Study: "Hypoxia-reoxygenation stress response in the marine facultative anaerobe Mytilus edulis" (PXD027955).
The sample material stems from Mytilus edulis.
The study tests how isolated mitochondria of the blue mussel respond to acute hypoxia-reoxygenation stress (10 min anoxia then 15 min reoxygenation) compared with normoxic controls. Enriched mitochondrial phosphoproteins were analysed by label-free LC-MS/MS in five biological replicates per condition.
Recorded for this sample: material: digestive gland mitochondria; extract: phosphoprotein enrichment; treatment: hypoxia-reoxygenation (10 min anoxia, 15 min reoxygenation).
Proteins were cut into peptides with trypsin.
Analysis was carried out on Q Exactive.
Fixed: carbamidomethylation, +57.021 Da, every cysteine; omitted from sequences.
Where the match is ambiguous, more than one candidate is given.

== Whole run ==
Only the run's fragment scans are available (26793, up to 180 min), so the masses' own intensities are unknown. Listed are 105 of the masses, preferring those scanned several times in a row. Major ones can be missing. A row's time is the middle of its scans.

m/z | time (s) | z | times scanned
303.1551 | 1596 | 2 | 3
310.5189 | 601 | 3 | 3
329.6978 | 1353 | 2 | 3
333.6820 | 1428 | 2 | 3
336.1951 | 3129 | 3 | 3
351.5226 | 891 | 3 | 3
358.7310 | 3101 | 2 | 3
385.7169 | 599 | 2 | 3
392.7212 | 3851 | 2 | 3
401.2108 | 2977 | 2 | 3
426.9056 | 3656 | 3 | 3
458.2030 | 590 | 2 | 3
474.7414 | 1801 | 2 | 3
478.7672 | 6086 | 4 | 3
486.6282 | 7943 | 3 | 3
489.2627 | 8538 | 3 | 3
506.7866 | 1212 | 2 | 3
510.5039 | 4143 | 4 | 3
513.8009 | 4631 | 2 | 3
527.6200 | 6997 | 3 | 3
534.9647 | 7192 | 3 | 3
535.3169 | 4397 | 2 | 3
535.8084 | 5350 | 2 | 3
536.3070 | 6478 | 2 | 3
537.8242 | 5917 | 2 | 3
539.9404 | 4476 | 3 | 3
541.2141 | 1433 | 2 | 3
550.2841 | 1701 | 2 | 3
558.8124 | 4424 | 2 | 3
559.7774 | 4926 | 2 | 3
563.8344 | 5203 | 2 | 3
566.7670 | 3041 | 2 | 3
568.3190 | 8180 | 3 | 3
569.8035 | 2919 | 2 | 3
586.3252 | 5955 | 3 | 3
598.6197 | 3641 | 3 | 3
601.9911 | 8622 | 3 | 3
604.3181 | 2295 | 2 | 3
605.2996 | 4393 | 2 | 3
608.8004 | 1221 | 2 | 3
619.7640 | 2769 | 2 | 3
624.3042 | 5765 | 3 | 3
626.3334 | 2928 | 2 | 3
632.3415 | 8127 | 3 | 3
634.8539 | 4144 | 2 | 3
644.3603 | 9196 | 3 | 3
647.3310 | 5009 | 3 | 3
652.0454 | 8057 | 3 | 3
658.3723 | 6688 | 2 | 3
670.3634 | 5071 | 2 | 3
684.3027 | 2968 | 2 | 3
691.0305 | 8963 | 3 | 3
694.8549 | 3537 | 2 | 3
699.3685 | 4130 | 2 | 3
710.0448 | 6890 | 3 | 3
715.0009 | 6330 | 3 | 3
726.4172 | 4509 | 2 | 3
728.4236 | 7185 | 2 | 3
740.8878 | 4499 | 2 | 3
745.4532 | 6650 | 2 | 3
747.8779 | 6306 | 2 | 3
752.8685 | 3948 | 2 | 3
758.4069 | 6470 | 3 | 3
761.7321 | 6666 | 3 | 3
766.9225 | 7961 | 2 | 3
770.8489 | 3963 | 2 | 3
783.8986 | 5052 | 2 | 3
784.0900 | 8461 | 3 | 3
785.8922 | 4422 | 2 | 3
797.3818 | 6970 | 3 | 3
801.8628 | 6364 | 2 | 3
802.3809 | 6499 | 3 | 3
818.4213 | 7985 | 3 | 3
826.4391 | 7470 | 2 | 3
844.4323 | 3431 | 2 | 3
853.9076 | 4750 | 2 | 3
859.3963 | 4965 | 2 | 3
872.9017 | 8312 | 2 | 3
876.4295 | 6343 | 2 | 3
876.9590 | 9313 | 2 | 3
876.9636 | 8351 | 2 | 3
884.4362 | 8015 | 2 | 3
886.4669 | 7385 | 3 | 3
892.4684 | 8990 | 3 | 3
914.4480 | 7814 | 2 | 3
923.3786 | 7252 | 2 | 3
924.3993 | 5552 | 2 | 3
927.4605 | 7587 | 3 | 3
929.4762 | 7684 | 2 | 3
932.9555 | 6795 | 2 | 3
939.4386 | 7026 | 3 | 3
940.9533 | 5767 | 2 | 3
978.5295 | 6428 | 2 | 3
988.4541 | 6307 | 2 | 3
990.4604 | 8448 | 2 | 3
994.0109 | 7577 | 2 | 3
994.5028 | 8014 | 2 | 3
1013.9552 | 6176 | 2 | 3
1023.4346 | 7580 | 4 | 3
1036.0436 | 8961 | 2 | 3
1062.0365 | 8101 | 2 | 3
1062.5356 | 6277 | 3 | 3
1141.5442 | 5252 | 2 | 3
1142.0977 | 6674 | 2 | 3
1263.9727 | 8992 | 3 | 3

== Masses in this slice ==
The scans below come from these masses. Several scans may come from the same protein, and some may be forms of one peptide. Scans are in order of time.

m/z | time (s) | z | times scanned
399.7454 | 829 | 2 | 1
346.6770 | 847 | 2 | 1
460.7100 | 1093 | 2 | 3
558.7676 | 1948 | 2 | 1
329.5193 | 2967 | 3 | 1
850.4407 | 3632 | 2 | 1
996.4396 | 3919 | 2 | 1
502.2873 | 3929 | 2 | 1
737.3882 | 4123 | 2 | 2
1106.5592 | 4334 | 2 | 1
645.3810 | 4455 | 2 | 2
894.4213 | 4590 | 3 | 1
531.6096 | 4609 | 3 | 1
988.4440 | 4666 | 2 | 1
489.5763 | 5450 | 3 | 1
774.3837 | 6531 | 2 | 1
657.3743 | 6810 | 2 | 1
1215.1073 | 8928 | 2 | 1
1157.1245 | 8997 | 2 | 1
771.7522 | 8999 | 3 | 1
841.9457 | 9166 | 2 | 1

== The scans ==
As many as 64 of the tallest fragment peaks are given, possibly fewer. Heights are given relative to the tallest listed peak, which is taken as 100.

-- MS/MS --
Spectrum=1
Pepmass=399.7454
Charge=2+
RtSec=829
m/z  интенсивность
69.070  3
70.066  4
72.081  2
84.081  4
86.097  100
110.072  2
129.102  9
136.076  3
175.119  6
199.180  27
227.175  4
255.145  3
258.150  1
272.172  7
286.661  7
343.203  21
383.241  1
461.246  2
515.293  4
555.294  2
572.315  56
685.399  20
Labelled peaks: 175.119 = y1 +R; 272.172 = y2 +P; 515.293 = y4 +DK; 258.150 = y4^2; 572.315 = y5 +G; 286.661 = y5^2; 685.399 = y6 +L; 343.203 = y6^2; 227.175 = b2 +IL; 255.145 = y2-NH3; 383.241 = y3-NH3; 555.294 = y5-NH3; 199.180 = a2; 70.066 = Imm-P; 84.081 = Imm-K-NH3; 86.097 = Imm-L/I
ID: ILGDKPR
Certainty: secure, 98%

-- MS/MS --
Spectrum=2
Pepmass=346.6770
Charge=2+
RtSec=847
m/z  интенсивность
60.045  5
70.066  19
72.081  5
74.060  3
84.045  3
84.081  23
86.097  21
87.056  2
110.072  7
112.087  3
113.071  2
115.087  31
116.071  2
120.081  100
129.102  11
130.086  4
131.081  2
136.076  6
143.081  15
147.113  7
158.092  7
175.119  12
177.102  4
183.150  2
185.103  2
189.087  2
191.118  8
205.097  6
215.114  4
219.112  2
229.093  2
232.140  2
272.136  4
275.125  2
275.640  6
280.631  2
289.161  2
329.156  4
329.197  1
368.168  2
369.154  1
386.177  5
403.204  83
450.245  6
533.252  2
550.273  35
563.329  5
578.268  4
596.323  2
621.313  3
Labelled peaks: 175.119 = y1 +R; 232.140 = y2 +G; 289.161 = y3 +G; 403.204 = y5 +GG; 550.273 = y6 +F; 275.640 = y6^2; 621.313 = y7 +A; 143.081 = b2 +AA; 158.092 = y1-NH3; 215.114 = y2-NH3; 533.252 = y6-NH3; 272.136 = b3-H2O; 386.177 = b5-H2O; 115.087 = a2; 177.102 = internal FG-CO; 191.118 = internal AF-CO; 205.097 = internal FG; 219.112 = internal AF; 229.093 = internal GGGG; 112.087 = Imm-R-NH3; 120.081 = Imm-F
ID: AAFGGGGR
Certainty: secure, 99%

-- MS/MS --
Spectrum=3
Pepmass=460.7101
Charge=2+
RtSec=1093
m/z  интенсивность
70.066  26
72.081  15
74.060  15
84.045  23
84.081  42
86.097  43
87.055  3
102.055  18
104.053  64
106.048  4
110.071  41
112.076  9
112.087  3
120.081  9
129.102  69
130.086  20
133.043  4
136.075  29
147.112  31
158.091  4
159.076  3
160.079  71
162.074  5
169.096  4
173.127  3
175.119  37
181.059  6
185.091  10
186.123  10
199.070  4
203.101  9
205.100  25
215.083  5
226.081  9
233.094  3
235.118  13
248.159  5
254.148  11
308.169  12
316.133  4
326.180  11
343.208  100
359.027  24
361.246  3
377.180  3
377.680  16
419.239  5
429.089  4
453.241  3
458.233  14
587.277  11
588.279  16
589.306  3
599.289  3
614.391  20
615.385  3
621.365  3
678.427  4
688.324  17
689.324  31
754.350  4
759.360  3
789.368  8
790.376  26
Labelled peaks: 175.119 = y1 +R; 343.208 = y3 +PA; 458.233 = y4 +D; 587.277 = y5 +E; 688.324 = y6 +T; 789.368 = y7 +T; 233.094 = b2 +MT; 158.091 = y1-NH3; 326.180 = y3-NH3; 215.083 = b2-H2O; 316.133 = b3-H2O; 205.100 = a2; 70.066 = Imm-P; 74.060 = Imm-T; 84.045 = Imm-E-H2O; 102.055 = Imm-E; 104.053 = Imm-M; 112.087 = Imm-R-NH3
ID: MTTEDPAR
Certainty: secure, 99%

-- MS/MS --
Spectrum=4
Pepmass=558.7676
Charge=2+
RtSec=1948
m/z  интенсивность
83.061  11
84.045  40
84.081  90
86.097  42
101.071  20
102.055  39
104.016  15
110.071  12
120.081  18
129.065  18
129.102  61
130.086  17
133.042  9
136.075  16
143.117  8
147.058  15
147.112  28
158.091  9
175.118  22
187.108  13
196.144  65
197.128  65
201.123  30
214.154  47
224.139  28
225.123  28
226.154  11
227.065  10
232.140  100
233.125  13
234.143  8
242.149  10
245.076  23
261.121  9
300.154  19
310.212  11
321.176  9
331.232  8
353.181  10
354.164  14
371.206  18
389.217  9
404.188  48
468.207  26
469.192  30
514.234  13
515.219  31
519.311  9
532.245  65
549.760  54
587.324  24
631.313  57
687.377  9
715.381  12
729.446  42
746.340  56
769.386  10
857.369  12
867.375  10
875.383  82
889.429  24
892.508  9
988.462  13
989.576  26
Labelled peaks: 175.118 = y1 +R; 232.140 = y2 +G; 404.188 = y4 +GD; 532.245 = y5 +Q; 631.313 = y6 +V; 746.340 = y7 +D; 875.383 = y8 +E; 988.462 = y9 +L; 242.149 = b2 +QL; 158.091 = y1-NH3; 514.234 = y5-H2O; 515.219 = y5-NH3; 857.369 = y8-H2O; 224.139 = b2-H2O; 225.123 = b2-NH3; 353.181 = b3-H2O; 354.164 = b3-NH3; 468.207 = b4-H2O; 469.192 = b4-NH3; 867.375 = b8-H2O; 101.071 = a1; 214.154 = a2; 549.760 = precursor-H2O^2; 227.065 = internal ED-H2O; 245.076 = internal ED; 84.045 = Imm-E-H2O; 86.097 = Imm-L/I; 102.055 = Imm-E
ID: QLEDVQGDGR
Certainty: secure, 99%

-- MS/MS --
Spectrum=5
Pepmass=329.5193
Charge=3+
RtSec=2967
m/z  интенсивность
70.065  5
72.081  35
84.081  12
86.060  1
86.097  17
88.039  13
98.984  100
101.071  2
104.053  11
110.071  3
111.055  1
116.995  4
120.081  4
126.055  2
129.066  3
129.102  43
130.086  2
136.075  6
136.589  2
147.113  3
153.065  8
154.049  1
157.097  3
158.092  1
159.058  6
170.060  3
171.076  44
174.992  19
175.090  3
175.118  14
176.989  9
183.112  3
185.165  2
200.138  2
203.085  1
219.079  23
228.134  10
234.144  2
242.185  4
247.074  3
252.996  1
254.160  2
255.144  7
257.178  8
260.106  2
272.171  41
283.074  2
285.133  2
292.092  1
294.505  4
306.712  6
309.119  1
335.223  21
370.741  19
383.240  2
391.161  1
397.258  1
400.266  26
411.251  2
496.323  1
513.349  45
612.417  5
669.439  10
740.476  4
Labelled peaks: 175.118 = y1 +R; 272.171 = y2 +P; 136.589 = y2^2; 400.266 = y3 +K; 513.349 = y4 +L; 257.178 = y4^2; 612.417 = y5 +V; 306.712 = y5^2; 669.439 = y6 +G; 335.223 = y6^2; 740.476 = y7 +A; 370.741 = y7^2; 247.074 = b2 +DM; 158.092 = y1-NH3; 254.160 = y2-H2O; 255.144 = y2-NH3; 383.240 = y3-NH3; 496.323 = y4-NH3; 88.039 = a1; 219.079 = a2; 101.071 = internal AG-CO; 129.066 = internal AG; 129.102 = internal GV-CO; 157.097 = internal GV; 175.090 = internal MA-CO; 203.085 = internal MA; 228.134 = internal AGV; 242.185 = internal LK; 260.106 = internal MAG; 70.065 = Imm-P; 72.081 = Imm-V; 84.081 = Imm-K-NH3; 86.097 = Imm-L/I; 104.053 = Imm-M
ID: DMAGVLKPR
Certainty: secure, 99%

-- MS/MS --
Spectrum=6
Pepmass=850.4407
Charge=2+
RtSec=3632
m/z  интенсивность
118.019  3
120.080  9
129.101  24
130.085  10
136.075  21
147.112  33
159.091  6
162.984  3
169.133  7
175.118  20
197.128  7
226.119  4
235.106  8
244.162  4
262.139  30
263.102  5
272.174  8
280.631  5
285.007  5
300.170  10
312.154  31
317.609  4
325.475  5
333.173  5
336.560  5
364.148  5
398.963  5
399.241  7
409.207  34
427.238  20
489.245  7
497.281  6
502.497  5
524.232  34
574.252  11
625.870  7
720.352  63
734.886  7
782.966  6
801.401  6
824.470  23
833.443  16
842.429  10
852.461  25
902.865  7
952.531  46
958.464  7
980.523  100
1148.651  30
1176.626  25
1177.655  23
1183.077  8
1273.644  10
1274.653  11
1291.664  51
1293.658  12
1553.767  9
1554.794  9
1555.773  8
Labelled peaks: 147.112 = y1 +K; 262.139 = y2 +D; 409.207 = y3 +F; 524.232 = y4 +D; 720.352 = y6 +PV; 1273.644 = y12; 427.238 = b4; 852.461 = b9; 980.523 = b10 +Q; 1291.664 = b13 +PVD; 1553.767 = b15 +FD; 129.101 = y1-H2O; 130.085 = y1-NH3; 734.886 = y14-H2O^2; 1274.653 = b13-NH3; 399.241 = a4; 824.470 = a9; 952.531 = a10; 169.133 = internal PV-CO; 197.128 = internal PV; 226.119 = internal QP; 235.106 = internal DF-CO; 263.102 = internal DF; 312.154 = internal PVD; 120.080 = Imm-F
ID: VNGRPGASLQPVDFDK
Certainty: probable, 90%

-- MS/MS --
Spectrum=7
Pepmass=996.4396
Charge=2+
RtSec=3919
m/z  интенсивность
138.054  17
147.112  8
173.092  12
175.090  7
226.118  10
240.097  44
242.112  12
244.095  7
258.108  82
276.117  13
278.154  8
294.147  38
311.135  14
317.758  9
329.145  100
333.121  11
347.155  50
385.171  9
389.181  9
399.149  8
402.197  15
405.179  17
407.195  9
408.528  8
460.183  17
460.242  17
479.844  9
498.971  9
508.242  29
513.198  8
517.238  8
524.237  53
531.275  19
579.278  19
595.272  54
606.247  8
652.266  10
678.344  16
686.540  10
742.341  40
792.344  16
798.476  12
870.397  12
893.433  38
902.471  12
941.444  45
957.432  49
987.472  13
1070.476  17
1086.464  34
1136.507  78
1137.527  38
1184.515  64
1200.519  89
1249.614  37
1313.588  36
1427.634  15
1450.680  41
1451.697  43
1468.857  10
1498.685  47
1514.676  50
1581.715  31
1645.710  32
Labelled peaks: 147.112 = y1 +K; 294.147 = y2 +M[+15.9949]; 524.237 = y4 +TE; 595.272 = y5 +A; 742.341 = y6 +F; 870.397 = y7 +Q; 957.432 = y8 +S; 1086.464 = y9 +E; 1200.519 = y10 +N; 1313.588 = y11 +I; 1427.634 = y12 +N; 1514.676 = y13 +S; 1645.710 = y14 +M; 276.117 = b3 +SST; 347.155 = b4 +A; 792.344 = b8; 405.179 = y3-H2O; 531.275 = y5-CH4SO; 678.344 = y6-CH4SO; 893.433 = y8-CH4SO; 1450.680 = y13-CH4SO; 1581.715 = y14-CH4SO; 258.108 = b3-H2O; 329.145 = b4-H2O; 460.183 = b5-H2O; 173.092 = internal TA; 333.121 = internal MSN
ID: SSTAMSNINESQFATEM[+15.9949]K
Certainty: secure, 99%

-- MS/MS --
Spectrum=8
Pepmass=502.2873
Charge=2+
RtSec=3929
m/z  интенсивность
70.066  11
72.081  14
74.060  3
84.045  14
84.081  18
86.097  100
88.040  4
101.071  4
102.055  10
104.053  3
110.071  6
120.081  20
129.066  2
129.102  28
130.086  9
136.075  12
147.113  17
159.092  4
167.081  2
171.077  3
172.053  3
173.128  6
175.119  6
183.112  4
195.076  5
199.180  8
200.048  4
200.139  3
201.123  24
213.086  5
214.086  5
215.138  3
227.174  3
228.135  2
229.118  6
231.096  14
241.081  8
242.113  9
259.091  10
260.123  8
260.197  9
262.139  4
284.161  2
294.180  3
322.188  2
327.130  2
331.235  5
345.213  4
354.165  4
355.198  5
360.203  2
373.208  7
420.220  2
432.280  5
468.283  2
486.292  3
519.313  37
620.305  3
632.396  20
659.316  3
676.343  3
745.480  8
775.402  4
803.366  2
Labelled peaks: 147.113 = y1 +K; 260.197 = y2 +I; 331.235 = y3 +A; 432.280 = y4 +T; 519.313 = y5 +S; 632.396 = y6 +I; 745.480 = y7 +L; 259.091 = b2 +EE; 129.102 = y1-H2O; 130.086 = y1-NH3; 241.081 = b2-H2O; 354.165 = b3-H2O; 102.055 = a1; 231.096 = a2; 173.128 = internal IS-CO; 183.112 = internal IS-H2O; 199.180 = internal LI-CO; 201.123 = internal IS; 227.174 = internal LI; 242.113 = internal STA-H2O; 260.123 = internal STA; 373.208 = internal ISTA; 74.060 = Imm-T; 84.045 = Imm-E-H2O; 84.081 = Imm-K-NH3; 86.097 = Imm-L/I
ID: EELISTAIK
Certainty: secure, 99%

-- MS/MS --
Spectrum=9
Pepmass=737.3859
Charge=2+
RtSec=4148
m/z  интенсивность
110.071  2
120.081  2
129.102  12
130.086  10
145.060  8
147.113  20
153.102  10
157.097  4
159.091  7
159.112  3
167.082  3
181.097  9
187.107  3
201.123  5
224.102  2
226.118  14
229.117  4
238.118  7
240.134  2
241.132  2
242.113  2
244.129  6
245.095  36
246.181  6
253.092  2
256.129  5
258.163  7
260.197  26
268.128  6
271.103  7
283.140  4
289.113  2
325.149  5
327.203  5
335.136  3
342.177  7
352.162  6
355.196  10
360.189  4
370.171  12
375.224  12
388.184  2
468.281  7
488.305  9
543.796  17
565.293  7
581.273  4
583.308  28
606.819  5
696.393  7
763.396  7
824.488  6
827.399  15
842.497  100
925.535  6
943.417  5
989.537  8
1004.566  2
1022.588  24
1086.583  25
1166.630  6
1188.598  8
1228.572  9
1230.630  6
Labelled peaks: 147.113 = y1 +K; 260.197 = y2 +I; 375.224 = y3 +D; 488.305 = y4 +I; 842.497 = y8; 989.537 = y9 +M[+15.9949]; 1086.583 = y10 +P; 543.796 = y10^2; 1230.630 = y12 +GS; 145.060 = b2 +GS; 244.129 = b3 +V; 388.184 = b5 +GS; 129.102 = y1-H2O; 130.086 = y1-NH3; 824.488 = y8-H2O; 925.535 = y9-CH4SO; 1022.588 = y10-CH4SO; 606.819 = y12-H2O^2; 226.118 = b3-H2O; 283.140 = b4-H2O; 370.171 = b5-H2O; 360.189 = a5; 157.097 = internal VG; 159.112 = internal SV-CO; 187.107 = internal SV; 201.123 = internal TV; 224.102 = internal GSP-H2O; 229.117 = internal ID; 238.118 = internal PGT-H2O; 242.113 = internal GSP; 245.095 = internal PM[+15.9949]; 256.129 = internal PGT; 355.196 = internal PGTV; 468.281 = internal PGTVI; 583.308 = internal PGTVID
ID: GSVGSPM[+15.9949]PGTVIDIK
Certainty: secure, 99%

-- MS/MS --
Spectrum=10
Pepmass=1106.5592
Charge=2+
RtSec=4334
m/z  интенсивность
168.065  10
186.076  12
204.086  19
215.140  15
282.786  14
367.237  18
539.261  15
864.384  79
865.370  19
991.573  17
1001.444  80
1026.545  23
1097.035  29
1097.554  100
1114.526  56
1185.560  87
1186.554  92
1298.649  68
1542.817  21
Labelled peaks: 864.384 = y7; 1001.444 = y8 +H; 1114.526 = y9 +L; 1185.560 = y10 +A; 1298.649 = y11 +I; 1026.545 = b9; 215.140 = a2; 1097.554 = precursor-NH3^2; 1186.554 = y10 iso1
ID: EIGLEQDKIALHGCAIQCR via the M+1 peak
Certainty: probable, 90%

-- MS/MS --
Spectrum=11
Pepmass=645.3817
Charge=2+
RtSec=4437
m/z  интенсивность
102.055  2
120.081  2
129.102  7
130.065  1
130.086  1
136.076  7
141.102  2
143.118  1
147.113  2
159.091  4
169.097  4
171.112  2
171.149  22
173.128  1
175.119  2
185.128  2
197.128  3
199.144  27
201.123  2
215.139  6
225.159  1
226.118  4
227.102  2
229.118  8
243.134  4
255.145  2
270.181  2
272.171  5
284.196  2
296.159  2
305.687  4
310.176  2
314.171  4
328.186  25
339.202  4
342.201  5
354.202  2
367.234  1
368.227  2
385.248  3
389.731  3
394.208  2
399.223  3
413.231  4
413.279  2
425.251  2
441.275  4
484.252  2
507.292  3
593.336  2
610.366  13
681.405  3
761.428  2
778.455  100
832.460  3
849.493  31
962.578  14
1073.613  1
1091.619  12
Labelled peaks: 175.119 = y1 +R; 272.171 = y2 +P; 610.366 = y5 +PQL; 681.405 = y6 +A; 778.455 = y7 +P; 389.731 = y7^2; 849.493 = y8 +A; 425.251 = y8^2; 962.578 = y9 +I; 1091.619 = y10 +E; 199.144 = b2 +VV; 328.186 = b3 +E; 441.275 = b4 +I; 255.145 = y2-NH3; 368.227 = y3-NH3; 593.336 = y5-NH3; 761.428 = y7-NH3; 832.460 = y8-NH3; 1073.613 = y10-H2O; 310.176 = b3-H2O; 171.149 = a2; 413.279 = a4; 141.102 = internal AP-CO; 169.097 = internal AP; 185.128 = internal IA; 201.123 = internal VE-CO; 215.139 = internal EI-CO; 226.118 = internal PQ; 229.118 = internal VE; 243.134 = internal EI; 296.159 = internal EIA-H2O; 314.171 = internal EIA; 339.202 = internal PQL; 342.201 = internal VEI; 394.208 = internal PAPQ; 507.292 = internal PAPQL; 102.055 = Imm-E
ID: VVEIAPAPQLPR
Certainty: secure, 99%

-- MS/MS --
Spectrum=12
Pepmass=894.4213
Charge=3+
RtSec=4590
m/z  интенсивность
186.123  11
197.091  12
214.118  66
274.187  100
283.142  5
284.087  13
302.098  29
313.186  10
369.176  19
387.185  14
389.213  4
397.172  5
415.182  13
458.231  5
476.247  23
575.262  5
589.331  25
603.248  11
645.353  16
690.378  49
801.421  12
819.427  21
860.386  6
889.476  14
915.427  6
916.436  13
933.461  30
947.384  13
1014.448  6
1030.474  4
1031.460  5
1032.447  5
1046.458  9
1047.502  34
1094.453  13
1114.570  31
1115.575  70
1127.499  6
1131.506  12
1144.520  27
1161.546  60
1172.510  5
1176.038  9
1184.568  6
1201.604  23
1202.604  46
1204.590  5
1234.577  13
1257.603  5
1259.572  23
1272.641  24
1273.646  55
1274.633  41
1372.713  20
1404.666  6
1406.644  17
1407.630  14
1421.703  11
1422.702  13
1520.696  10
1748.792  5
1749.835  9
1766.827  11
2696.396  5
Labelled peaks: 274.187 = y2 +VR; 389.213 = y3 +D; 476.247 = y4 +S; 589.331 = y5 +I; 690.378 = y6 +T; 819.427 = y7 +E; 933.461 = y8 +N; 1047.502 = y9 +N; 1161.546 = y10 +N; 1274.633 = y11 +L; 1421.703 = y12 +F; 1766.827 = y15 +SEQ[+0.9840]; 1234.577 = y21^2; 214.118 = b2 +VN; 313.186 = b3 +V; 915.427 = b8; 1131.506 = b10 +SE; 1407.630 = b12 +Q[+0.9840]F; 1520.696 = b13 +L; 1748.792 = b15 +NN; 458.231 = y4-H2O; 801.421 = y7-H2O; 916.436 = y8-NH3; 1030.474 = y9-NH3; 1144.520 = y10-NH3; 1257.603 = y11-NH3; 1404.666 = y12-NH3; 1176.038 = y20-H2O^2; 197.091 = b2-NH3; 186.123 = a2; 1422.702 = y12 iso1
ID: VNVSSQYHSEQ[+0.9840]FLNNNETISDVR
Certainty: uncertain, 60%
Other possibilities: VNVSSQYHSEQFLNNNETISDVR via the M+1 peak (outside chance, 30%); something else (outside chance, 10%)

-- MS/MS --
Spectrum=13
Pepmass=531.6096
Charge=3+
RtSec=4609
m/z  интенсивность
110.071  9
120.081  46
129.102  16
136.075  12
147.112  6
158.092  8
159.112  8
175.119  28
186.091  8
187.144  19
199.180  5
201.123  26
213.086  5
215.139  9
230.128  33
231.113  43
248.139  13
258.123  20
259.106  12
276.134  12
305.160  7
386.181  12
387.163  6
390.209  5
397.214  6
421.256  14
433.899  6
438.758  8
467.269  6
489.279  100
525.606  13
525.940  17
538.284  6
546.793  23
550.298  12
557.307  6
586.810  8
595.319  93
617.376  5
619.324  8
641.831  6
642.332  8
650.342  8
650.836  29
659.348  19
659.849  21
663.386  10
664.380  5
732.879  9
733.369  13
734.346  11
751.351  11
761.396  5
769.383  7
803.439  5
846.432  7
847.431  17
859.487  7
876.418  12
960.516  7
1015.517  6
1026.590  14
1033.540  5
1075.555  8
Labelled peaks: 175.119 = y1 +R; 421.256 = y3 +VF; 550.298 = y4 +E; 663.386 = y5 +I; 438.758 = y7^2 +GR; 489.279 = y8^2 +T; 546.793 = y9^2 +D; 595.319 = y10^2 +P; 397.214 = y10^3; 659.348 = y11^2 +Q; 732.879 = y12^2 +F; 276.134 = b2 +QF; 158.092 = y1-NH3; 305.160 = y2-NH3; 960.516 = y8-NH3; 1075.555 = y9-NH3; 538.284 = y9-NH3^2; 586.810 = y10-NH3^2; 650.342 = y11-H2O^2; 650.836 = y11-NH3^2; 258.123 = b2-H2O; 259.106 = b2-NH3; 386.181 = b3-H2O; 387.163 = b3-NH3; 248.139 = a2; 525.606 = precursor-H2O^3; 525.940 = precursor-NH3^3; 213.086 = internal PD; 120.081 = Imm-F; 659.849 = y11^2 iso1
ID: QFQPDTGRIEVFR
Certainty: secure, 99%

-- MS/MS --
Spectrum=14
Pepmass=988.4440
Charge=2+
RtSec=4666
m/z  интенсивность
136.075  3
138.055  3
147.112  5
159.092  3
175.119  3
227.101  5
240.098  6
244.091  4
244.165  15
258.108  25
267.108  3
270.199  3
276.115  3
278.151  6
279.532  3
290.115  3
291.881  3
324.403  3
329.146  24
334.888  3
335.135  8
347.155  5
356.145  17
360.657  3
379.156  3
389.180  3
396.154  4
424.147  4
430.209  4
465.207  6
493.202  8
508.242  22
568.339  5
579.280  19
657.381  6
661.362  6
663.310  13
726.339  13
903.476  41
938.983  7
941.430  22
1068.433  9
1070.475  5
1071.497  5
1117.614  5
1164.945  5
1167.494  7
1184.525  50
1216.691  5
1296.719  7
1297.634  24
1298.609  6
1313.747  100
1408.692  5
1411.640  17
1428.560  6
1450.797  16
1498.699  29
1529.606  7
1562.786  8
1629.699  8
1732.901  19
Compared with scan 7, the neutral mass is about 15.99 Da lighter. Shared peaks include scan 7's b3, b4 and y1. Moved by the same mass: scan 7's y2 to 278.151, y4 to 508.242, y5 to 579.280, y6 to 726.339, y8 to 941.430.
Labelled peaks: 147.112 = y1 +K; 278.151 = y2 +M; 508.242 = y4 +TE; 579.280 = y5 +A; 726.339 = y6 +F; 941.430 = y8 +SQ; 1070.475 = y9 +E; 1184.525 = y10 +N; 1297.634 = y11 +I; 1411.640 = y12 +N; 1498.699 = y13 +S; 1629.699 = y14 +M; 276.115 = b3 +SST; 347.155 = b4 +A; 389.180 = y3-H2O; 1167.494 = y10-NH3; 258.108 = b3-H2O; 329.146 = b4-H2O; 244.091 = internal NE; 290.115 = internal AMS
ID: SSTAMSNINESQFATEMK
Certainty: secure, 99%

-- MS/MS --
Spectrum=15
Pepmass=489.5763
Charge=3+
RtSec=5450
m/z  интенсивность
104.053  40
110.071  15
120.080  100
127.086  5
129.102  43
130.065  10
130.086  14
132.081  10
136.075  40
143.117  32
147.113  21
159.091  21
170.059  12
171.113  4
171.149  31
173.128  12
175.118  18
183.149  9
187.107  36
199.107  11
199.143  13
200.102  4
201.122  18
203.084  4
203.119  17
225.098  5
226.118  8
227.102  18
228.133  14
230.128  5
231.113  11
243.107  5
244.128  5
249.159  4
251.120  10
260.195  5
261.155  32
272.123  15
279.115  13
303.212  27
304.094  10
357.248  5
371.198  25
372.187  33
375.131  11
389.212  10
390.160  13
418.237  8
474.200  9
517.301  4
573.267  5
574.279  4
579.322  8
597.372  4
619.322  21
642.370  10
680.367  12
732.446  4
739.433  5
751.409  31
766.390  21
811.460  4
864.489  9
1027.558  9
Labelled peaks: 147.113 = y1 +K; 261.155 = y2 +N; 389.212 = y3 +Q; 619.322 = y5 +MV; 766.390 = y6 +F; 199.143 = b2 +VV; 573.267 = b6; 129.102 = y1-H2O; 130.086 = y1-NH3; 244.128 = y2-NH3; 372.187 = y3-NH3; 171.149 = a2; 272.123 = internal VGD; 304.094 = internal GDM; 375.131 = internal GDMA; 104.053 = Imm-M; 120.080 = Imm-F
ID: VVGDMAQFMVQNK
Certainty: secure, 99%

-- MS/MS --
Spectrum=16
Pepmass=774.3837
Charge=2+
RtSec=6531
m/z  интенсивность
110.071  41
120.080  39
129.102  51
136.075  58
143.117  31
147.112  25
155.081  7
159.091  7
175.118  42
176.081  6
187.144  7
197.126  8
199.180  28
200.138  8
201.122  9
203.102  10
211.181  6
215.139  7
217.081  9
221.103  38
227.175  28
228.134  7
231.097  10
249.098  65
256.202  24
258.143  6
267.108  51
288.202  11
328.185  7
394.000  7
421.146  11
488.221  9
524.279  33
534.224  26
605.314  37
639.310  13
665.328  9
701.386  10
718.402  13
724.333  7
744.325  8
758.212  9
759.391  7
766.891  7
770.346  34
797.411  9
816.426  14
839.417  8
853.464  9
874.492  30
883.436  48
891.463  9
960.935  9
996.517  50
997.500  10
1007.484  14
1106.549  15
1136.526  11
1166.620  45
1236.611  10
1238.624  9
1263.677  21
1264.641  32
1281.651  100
Labelled peaks: 175.118 = y1 +R; 524.279 = y4 +TTF; 639.310 = y5 +D; 770.346 = y6 +M; 883.436 = y7 +L; 996.517 = y8 +L; 1166.620 = y10 +GL; 1281.651 = y11 +N[+0.9840]; 267.108 = b2 +EH; 665.328 = b6; 249.098 = b2-H2O; 421.146 = b4-H2O; 534.224 = b5-H2O; 199.180 = internal LL-CO; 203.102 = internal TT; 217.081 = internal DT; 227.175 = internal LL; 110.071 = Imm-H; 120.080 = Imm-F
ID: EHN[+0.9840]GLLLMDTTFR
Certainty: probable, 90%

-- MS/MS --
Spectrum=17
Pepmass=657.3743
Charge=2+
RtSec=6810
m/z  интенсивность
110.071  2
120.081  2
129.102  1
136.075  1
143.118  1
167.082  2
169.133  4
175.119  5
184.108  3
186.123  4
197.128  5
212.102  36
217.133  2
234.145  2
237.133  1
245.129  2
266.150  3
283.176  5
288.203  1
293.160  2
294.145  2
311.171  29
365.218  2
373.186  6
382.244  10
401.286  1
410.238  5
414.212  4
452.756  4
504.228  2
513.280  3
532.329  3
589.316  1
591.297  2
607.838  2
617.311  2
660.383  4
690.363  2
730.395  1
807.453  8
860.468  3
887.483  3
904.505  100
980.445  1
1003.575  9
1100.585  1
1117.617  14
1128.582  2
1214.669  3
Labelled peaks: 175.119 = y1 +R; 288.203 = y2 +L; 401.286 = y3 +L; 532.329 = y4 +M; 660.383 = y5 +Q; 807.453 = y6 +F; 904.505 = y7 +P; 452.756 = y7^2; 1003.575 = y8 +V; 1117.617 = y9 +N; 1214.669 = y10 +P; 607.838 = y10^2; 197.128 = b2 +VP; 311.171 = b3 +N; 410.238 = b4 +V; 887.483 = y7-NH3; 1100.585 = y9-NH3; 293.160 = b3-H2O; 294.145 = b3-NH3; 169.133 = a2; 283.176 = a3; 382.244 = a4; 184.108 = internal PN-CO; 212.102 = internal PN; 217.133 = internal PF-CO; 245.129 = internal PF; 373.186 = internal PFQ; 504.228 = internal PFQM; 617.311 = internal PFQML; 730.395 = internal PFQMLL; 120.081 = Imm-F
ID: VPNVPFQMLLR
Certainty: secure, 99%
Another precursor seems to contribute: YLHVPDDGTLGLVDEISK [z=3] - 234.145 = y2; 414.212 = b3; 513.280 = b4; 591.297 = y5; 690.363 = y6; 860.468 = y8

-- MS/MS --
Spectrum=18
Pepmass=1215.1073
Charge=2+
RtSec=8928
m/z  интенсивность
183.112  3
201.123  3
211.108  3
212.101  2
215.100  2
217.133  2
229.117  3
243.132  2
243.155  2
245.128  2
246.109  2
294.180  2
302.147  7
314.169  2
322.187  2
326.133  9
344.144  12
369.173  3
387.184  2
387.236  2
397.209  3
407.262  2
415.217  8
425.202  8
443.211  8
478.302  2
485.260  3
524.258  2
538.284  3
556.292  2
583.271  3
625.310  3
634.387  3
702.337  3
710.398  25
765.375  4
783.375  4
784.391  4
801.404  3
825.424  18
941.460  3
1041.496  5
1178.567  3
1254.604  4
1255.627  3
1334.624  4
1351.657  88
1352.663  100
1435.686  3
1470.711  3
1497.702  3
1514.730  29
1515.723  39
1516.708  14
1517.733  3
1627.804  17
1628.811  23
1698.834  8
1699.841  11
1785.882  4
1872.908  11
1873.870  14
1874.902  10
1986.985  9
Labelled peaks: 322.187 = y2 +FR; 710.398 = y5 +FLQ; 825.424 = y6 +D; 1041.496 = y8 +TD; 1254.604 = y10 +NV; 1351.657 = y11 +P; 1514.730 = y12 +Y; 1627.804 = y13 +L; 1698.834 = y14 +A; 1785.882 = y15 +S; 1872.908 = y16 +S; 229.117 = b2 +EV; 344.144 = b3 +D; 443.211 = b4 +V; 556.292 = b5 +L; 801.404 = b8 +SSA; 1334.624 = y11-NH3; 1497.702 = y12-NH3; 211.108 = b2-H2O; 326.133 = b3-H2O; 425.202 = b4-H2O; 538.284 = b5-H2O; 625.310 = b6-H2O; 783.375 = b8-H2O; 201.123 = a2; 415.217 = a4; 212.101 = internal PN; 215.100 = internal VD; 246.109 = internal SSA; 314.169 = internal VDV; 1352.663 = y11 iso1; 1515.723 = y12 iso1; 1628.811 = y13 iso1; 1699.841 = y14 iso1
ID: EVDVLSSALYPNVTDDFLQFR via the M+1 peak
Certainty: secure, 99%

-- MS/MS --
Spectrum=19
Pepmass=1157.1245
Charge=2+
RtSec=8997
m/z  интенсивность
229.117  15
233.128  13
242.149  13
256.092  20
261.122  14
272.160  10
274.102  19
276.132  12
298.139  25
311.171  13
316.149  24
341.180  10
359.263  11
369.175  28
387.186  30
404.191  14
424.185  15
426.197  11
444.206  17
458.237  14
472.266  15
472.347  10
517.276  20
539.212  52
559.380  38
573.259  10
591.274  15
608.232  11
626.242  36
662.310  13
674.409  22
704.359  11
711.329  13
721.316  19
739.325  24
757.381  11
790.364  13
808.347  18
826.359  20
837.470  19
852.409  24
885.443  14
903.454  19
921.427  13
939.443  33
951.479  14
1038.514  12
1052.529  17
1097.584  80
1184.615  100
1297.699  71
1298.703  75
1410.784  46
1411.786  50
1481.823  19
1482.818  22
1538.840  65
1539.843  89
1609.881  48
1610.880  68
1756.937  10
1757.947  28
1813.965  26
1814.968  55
Labelled peaks: 359.263 = y3 +LVK; 472.347 = y4 +L; 559.380 = y5 +S; 674.409 = y6 +D; 837.470 = y7 +Y; 1097.584 = y9 +PY; 1184.615 = y10 +S; 1297.699 = y11 +I; 1410.784 = y12 +I; 1481.823 = y13 +A; 1538.840 = y14 +G; 1609.881 = y15 +A; 1756.937 = y16 +F; 1813.965 = y17 +G; 229.117 = b2 +LD; 316.149 = b3 +S; 387.186 = b4 +A; 704.359 = b7 +LGF; 903.454 = b10 +AGA; 298.139 = b3-H2O; 369.175 = b4-H2O; 757.381 = b8-H2O; 885.443 = b10-H2O; 233.128 = internal PY-CO; 242.149 = internal ALG; 256.092 = internal DSA-H2O; 261.122 = internal PY; 272.160 = internal SAL; 274.102 = internal DSA; 276.132 = internal GFA; 424.185 = internal PYY; 539.212 = internal PYYD; 626.242 = internal PYYDS; 739.325 = internal PYYDSL; 1298.703 = y11 iso1; 1411.786 = y12 iso1; 1482.818 = y13 iso1; 1539.843 = y14 iso1; 1610.880 = y15 iso1; 1814.968 = y17 iso1
ID: LDSALGFAGAIISPYYDSLLVK
Certainty: secure, 99%

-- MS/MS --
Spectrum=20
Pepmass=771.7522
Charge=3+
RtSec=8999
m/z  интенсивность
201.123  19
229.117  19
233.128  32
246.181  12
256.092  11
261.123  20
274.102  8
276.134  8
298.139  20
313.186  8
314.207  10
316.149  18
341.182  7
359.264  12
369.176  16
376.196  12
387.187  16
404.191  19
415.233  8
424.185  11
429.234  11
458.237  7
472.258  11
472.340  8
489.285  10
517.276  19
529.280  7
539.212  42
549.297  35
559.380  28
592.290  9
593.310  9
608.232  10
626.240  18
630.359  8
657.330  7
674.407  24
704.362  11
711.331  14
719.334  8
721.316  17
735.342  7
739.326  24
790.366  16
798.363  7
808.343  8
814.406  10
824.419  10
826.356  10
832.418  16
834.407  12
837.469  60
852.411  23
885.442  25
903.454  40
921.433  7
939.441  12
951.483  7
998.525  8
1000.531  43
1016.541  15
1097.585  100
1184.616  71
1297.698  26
Same neutral mass as scan 19, in a different charge state and at about the same time. Recurring here: scan 19's b10, y3, y5, y6, y7, y9, y10 and y11.
Labelled peaks: 246.181 = y2 +VK; 359.264 = y3 +L; 559.380 = y5 +SL; 674.407 = y6 +D; 837.469 = y7 +Y; 1000.531 = y8 +Y; 1097.585 = y9 +P; 549.297 = y9^2; 1184.616 = y10 +S; 1297.698 = y11 +I; 229.117 = b2 +LD; 316.149 = b3 +S; 387.187 = b4 +A; 704.362 = b7 +LGF; 832.418 = b9 +AG; 903.454 = b10 +A; 1016.541 = b11 +I; 298.139 = b3-H2O; 369.176 = b4-H2O; 814.406 = b9-H2O; 885.442 = b10-H2O; 998.525 = b11-H2O; 201.123 = a2; 233.128 = internal PY-CO; 256.092 = internal DSA-H2O; 261.123 = internal PY; 274.102 = internal DSA; 276.134 = internal GFA; 313.186 = internal AGAI; 314.207 = internal IIS; 424.185 = internal PYY; 429.234 = internal DSLL; 539.212 = internal PYYD; 626.240 = internal PYYDS; 739.326 = internal PYYDSL
ID: LDSALGFAGAIISPYYDSLLVK
Certainty: secure, 99%

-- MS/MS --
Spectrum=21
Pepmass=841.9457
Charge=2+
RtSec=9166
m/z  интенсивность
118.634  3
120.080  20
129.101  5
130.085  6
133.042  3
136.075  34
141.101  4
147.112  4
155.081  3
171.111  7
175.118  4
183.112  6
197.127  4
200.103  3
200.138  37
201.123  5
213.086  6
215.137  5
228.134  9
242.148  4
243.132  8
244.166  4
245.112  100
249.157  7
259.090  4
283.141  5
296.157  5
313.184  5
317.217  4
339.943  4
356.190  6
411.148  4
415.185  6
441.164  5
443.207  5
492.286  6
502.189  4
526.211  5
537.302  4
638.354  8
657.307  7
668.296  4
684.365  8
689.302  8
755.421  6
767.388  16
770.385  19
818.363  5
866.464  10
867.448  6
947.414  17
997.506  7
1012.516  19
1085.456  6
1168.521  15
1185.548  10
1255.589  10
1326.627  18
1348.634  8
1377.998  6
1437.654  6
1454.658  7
Labelled peaks: 245.112 = y2 +PE; 243.132 = b2 +IE; 657.307 = b6; 770.385 = b7 +L; 1012.516 = b9 +LE; 526.211 = b5-H2O; 215.137 = a2
ID: IEGEDLLLEIEALPE
Certainty: probable, 90%

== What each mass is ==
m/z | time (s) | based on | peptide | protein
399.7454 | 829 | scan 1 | ILGDKPR | pyruvate carboxylase (A0A8S3RTJ0)
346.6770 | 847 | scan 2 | AAFGGGGR | pyruvate carboxylase (A0A8S3RTJ0)
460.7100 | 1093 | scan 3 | MTTEDPAR | pyruvate carboxylase (A0A8S3RTJ0)
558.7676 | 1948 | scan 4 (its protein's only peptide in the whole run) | QLEDVQGDGR | PAFAH1B2_3 (A0A8S3TJJ9) (rests on one peptide)
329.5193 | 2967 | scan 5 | DMAGVLKPR | pyruvate carboxylase (A0A8S3RTJ0)
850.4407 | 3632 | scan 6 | VNGRPGASLQPVDFDK | pyruvate carboxylase (A0A8S3RTJ0)
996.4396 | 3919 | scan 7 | SSTAMSNINESQFATEM[+15.9949]K | Peroxisomal membrane protein PEX14 (A0A8S3TNN7)
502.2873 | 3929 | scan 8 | EELISTAIK | Peroxisomal membrane protein PEX14 (A0A8S3TNN7)
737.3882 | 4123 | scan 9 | GSVGSPM[+15.9949]PGTVIDIK | pyruvate carboxylase (A0A8S3RTJ0)
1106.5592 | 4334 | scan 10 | EIGLEQDKIALHGCAIQCR via the M+1 peak | pyruvate carboxylase (A0A8S3RTJ0)
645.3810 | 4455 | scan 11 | VVEIAPAPQLPR | pyruvate carboxylase (A0A8S3RTJ0)
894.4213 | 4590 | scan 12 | VNVSSQYHSEQ[+0.9840]FLNNNETISDVR (uncertain) | PrlC (A0A8S3UXM1)
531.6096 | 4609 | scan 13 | QFQPDTGRIEVFR | pyruvate carboxylase (A0A8S3RTJ0)
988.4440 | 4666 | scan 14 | SSTAMSNINESQFATEMK | Peroxisomal membrane protein PEX14 (A0A8S3TNN7)
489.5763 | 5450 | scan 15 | VVGDMAQFMVQNK | pyruvate carboxylase (A0A8S3RTJ0)
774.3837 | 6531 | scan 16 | EHN[+0.9840]GLLLMDTTFR | pyruvate carboxylase (A0A8S3RTJ0)
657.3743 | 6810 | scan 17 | VPNVPFQMLLR | pyruvate carboxylase (A0A8S3RTJ0)
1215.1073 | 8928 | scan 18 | EVDVLSSALYPNVTDDFLQFR via the M+1 peak | pyruvate carboxylase (A0A8S3RTJ0)
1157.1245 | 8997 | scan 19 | LDSALGFAGAIISPYYDSLLVK | pyruvate carboxylase (A0A8S3RTJ0)
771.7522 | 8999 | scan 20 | LDSALGFAGAIISPYYDSLLVK | pyruvate carboxylase (A0A8S3RTJ0)
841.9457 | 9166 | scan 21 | IEGEDLLLEIEALPE | pyruvate carboxylase (A0A8S3RTJ0)

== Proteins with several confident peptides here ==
- Scans 1, 2, 3, 5, 6, 9, 10, 11, 13, 15, 16, 17, 18, 19, 20 and 21: 15 peptides of pyruvate carboxylase (MEDL_25754, A0A8S3RTJ0). These scans cover residues 210-217, 289-300, 374-413, 422-443, 604-616, 679-689, 787-795, 968-980, 1022-1044, 1059-1079, 1165-1179 and 1223-1237 of its 1237 residues.
- Scans 7, 8 and 14: 2 peptides of Peroxisomal membrane protein PEX14 (MEDL_43298, A0A8S3TNN7). These scans cover residues 24-32 and 200-217 of its 230 residues.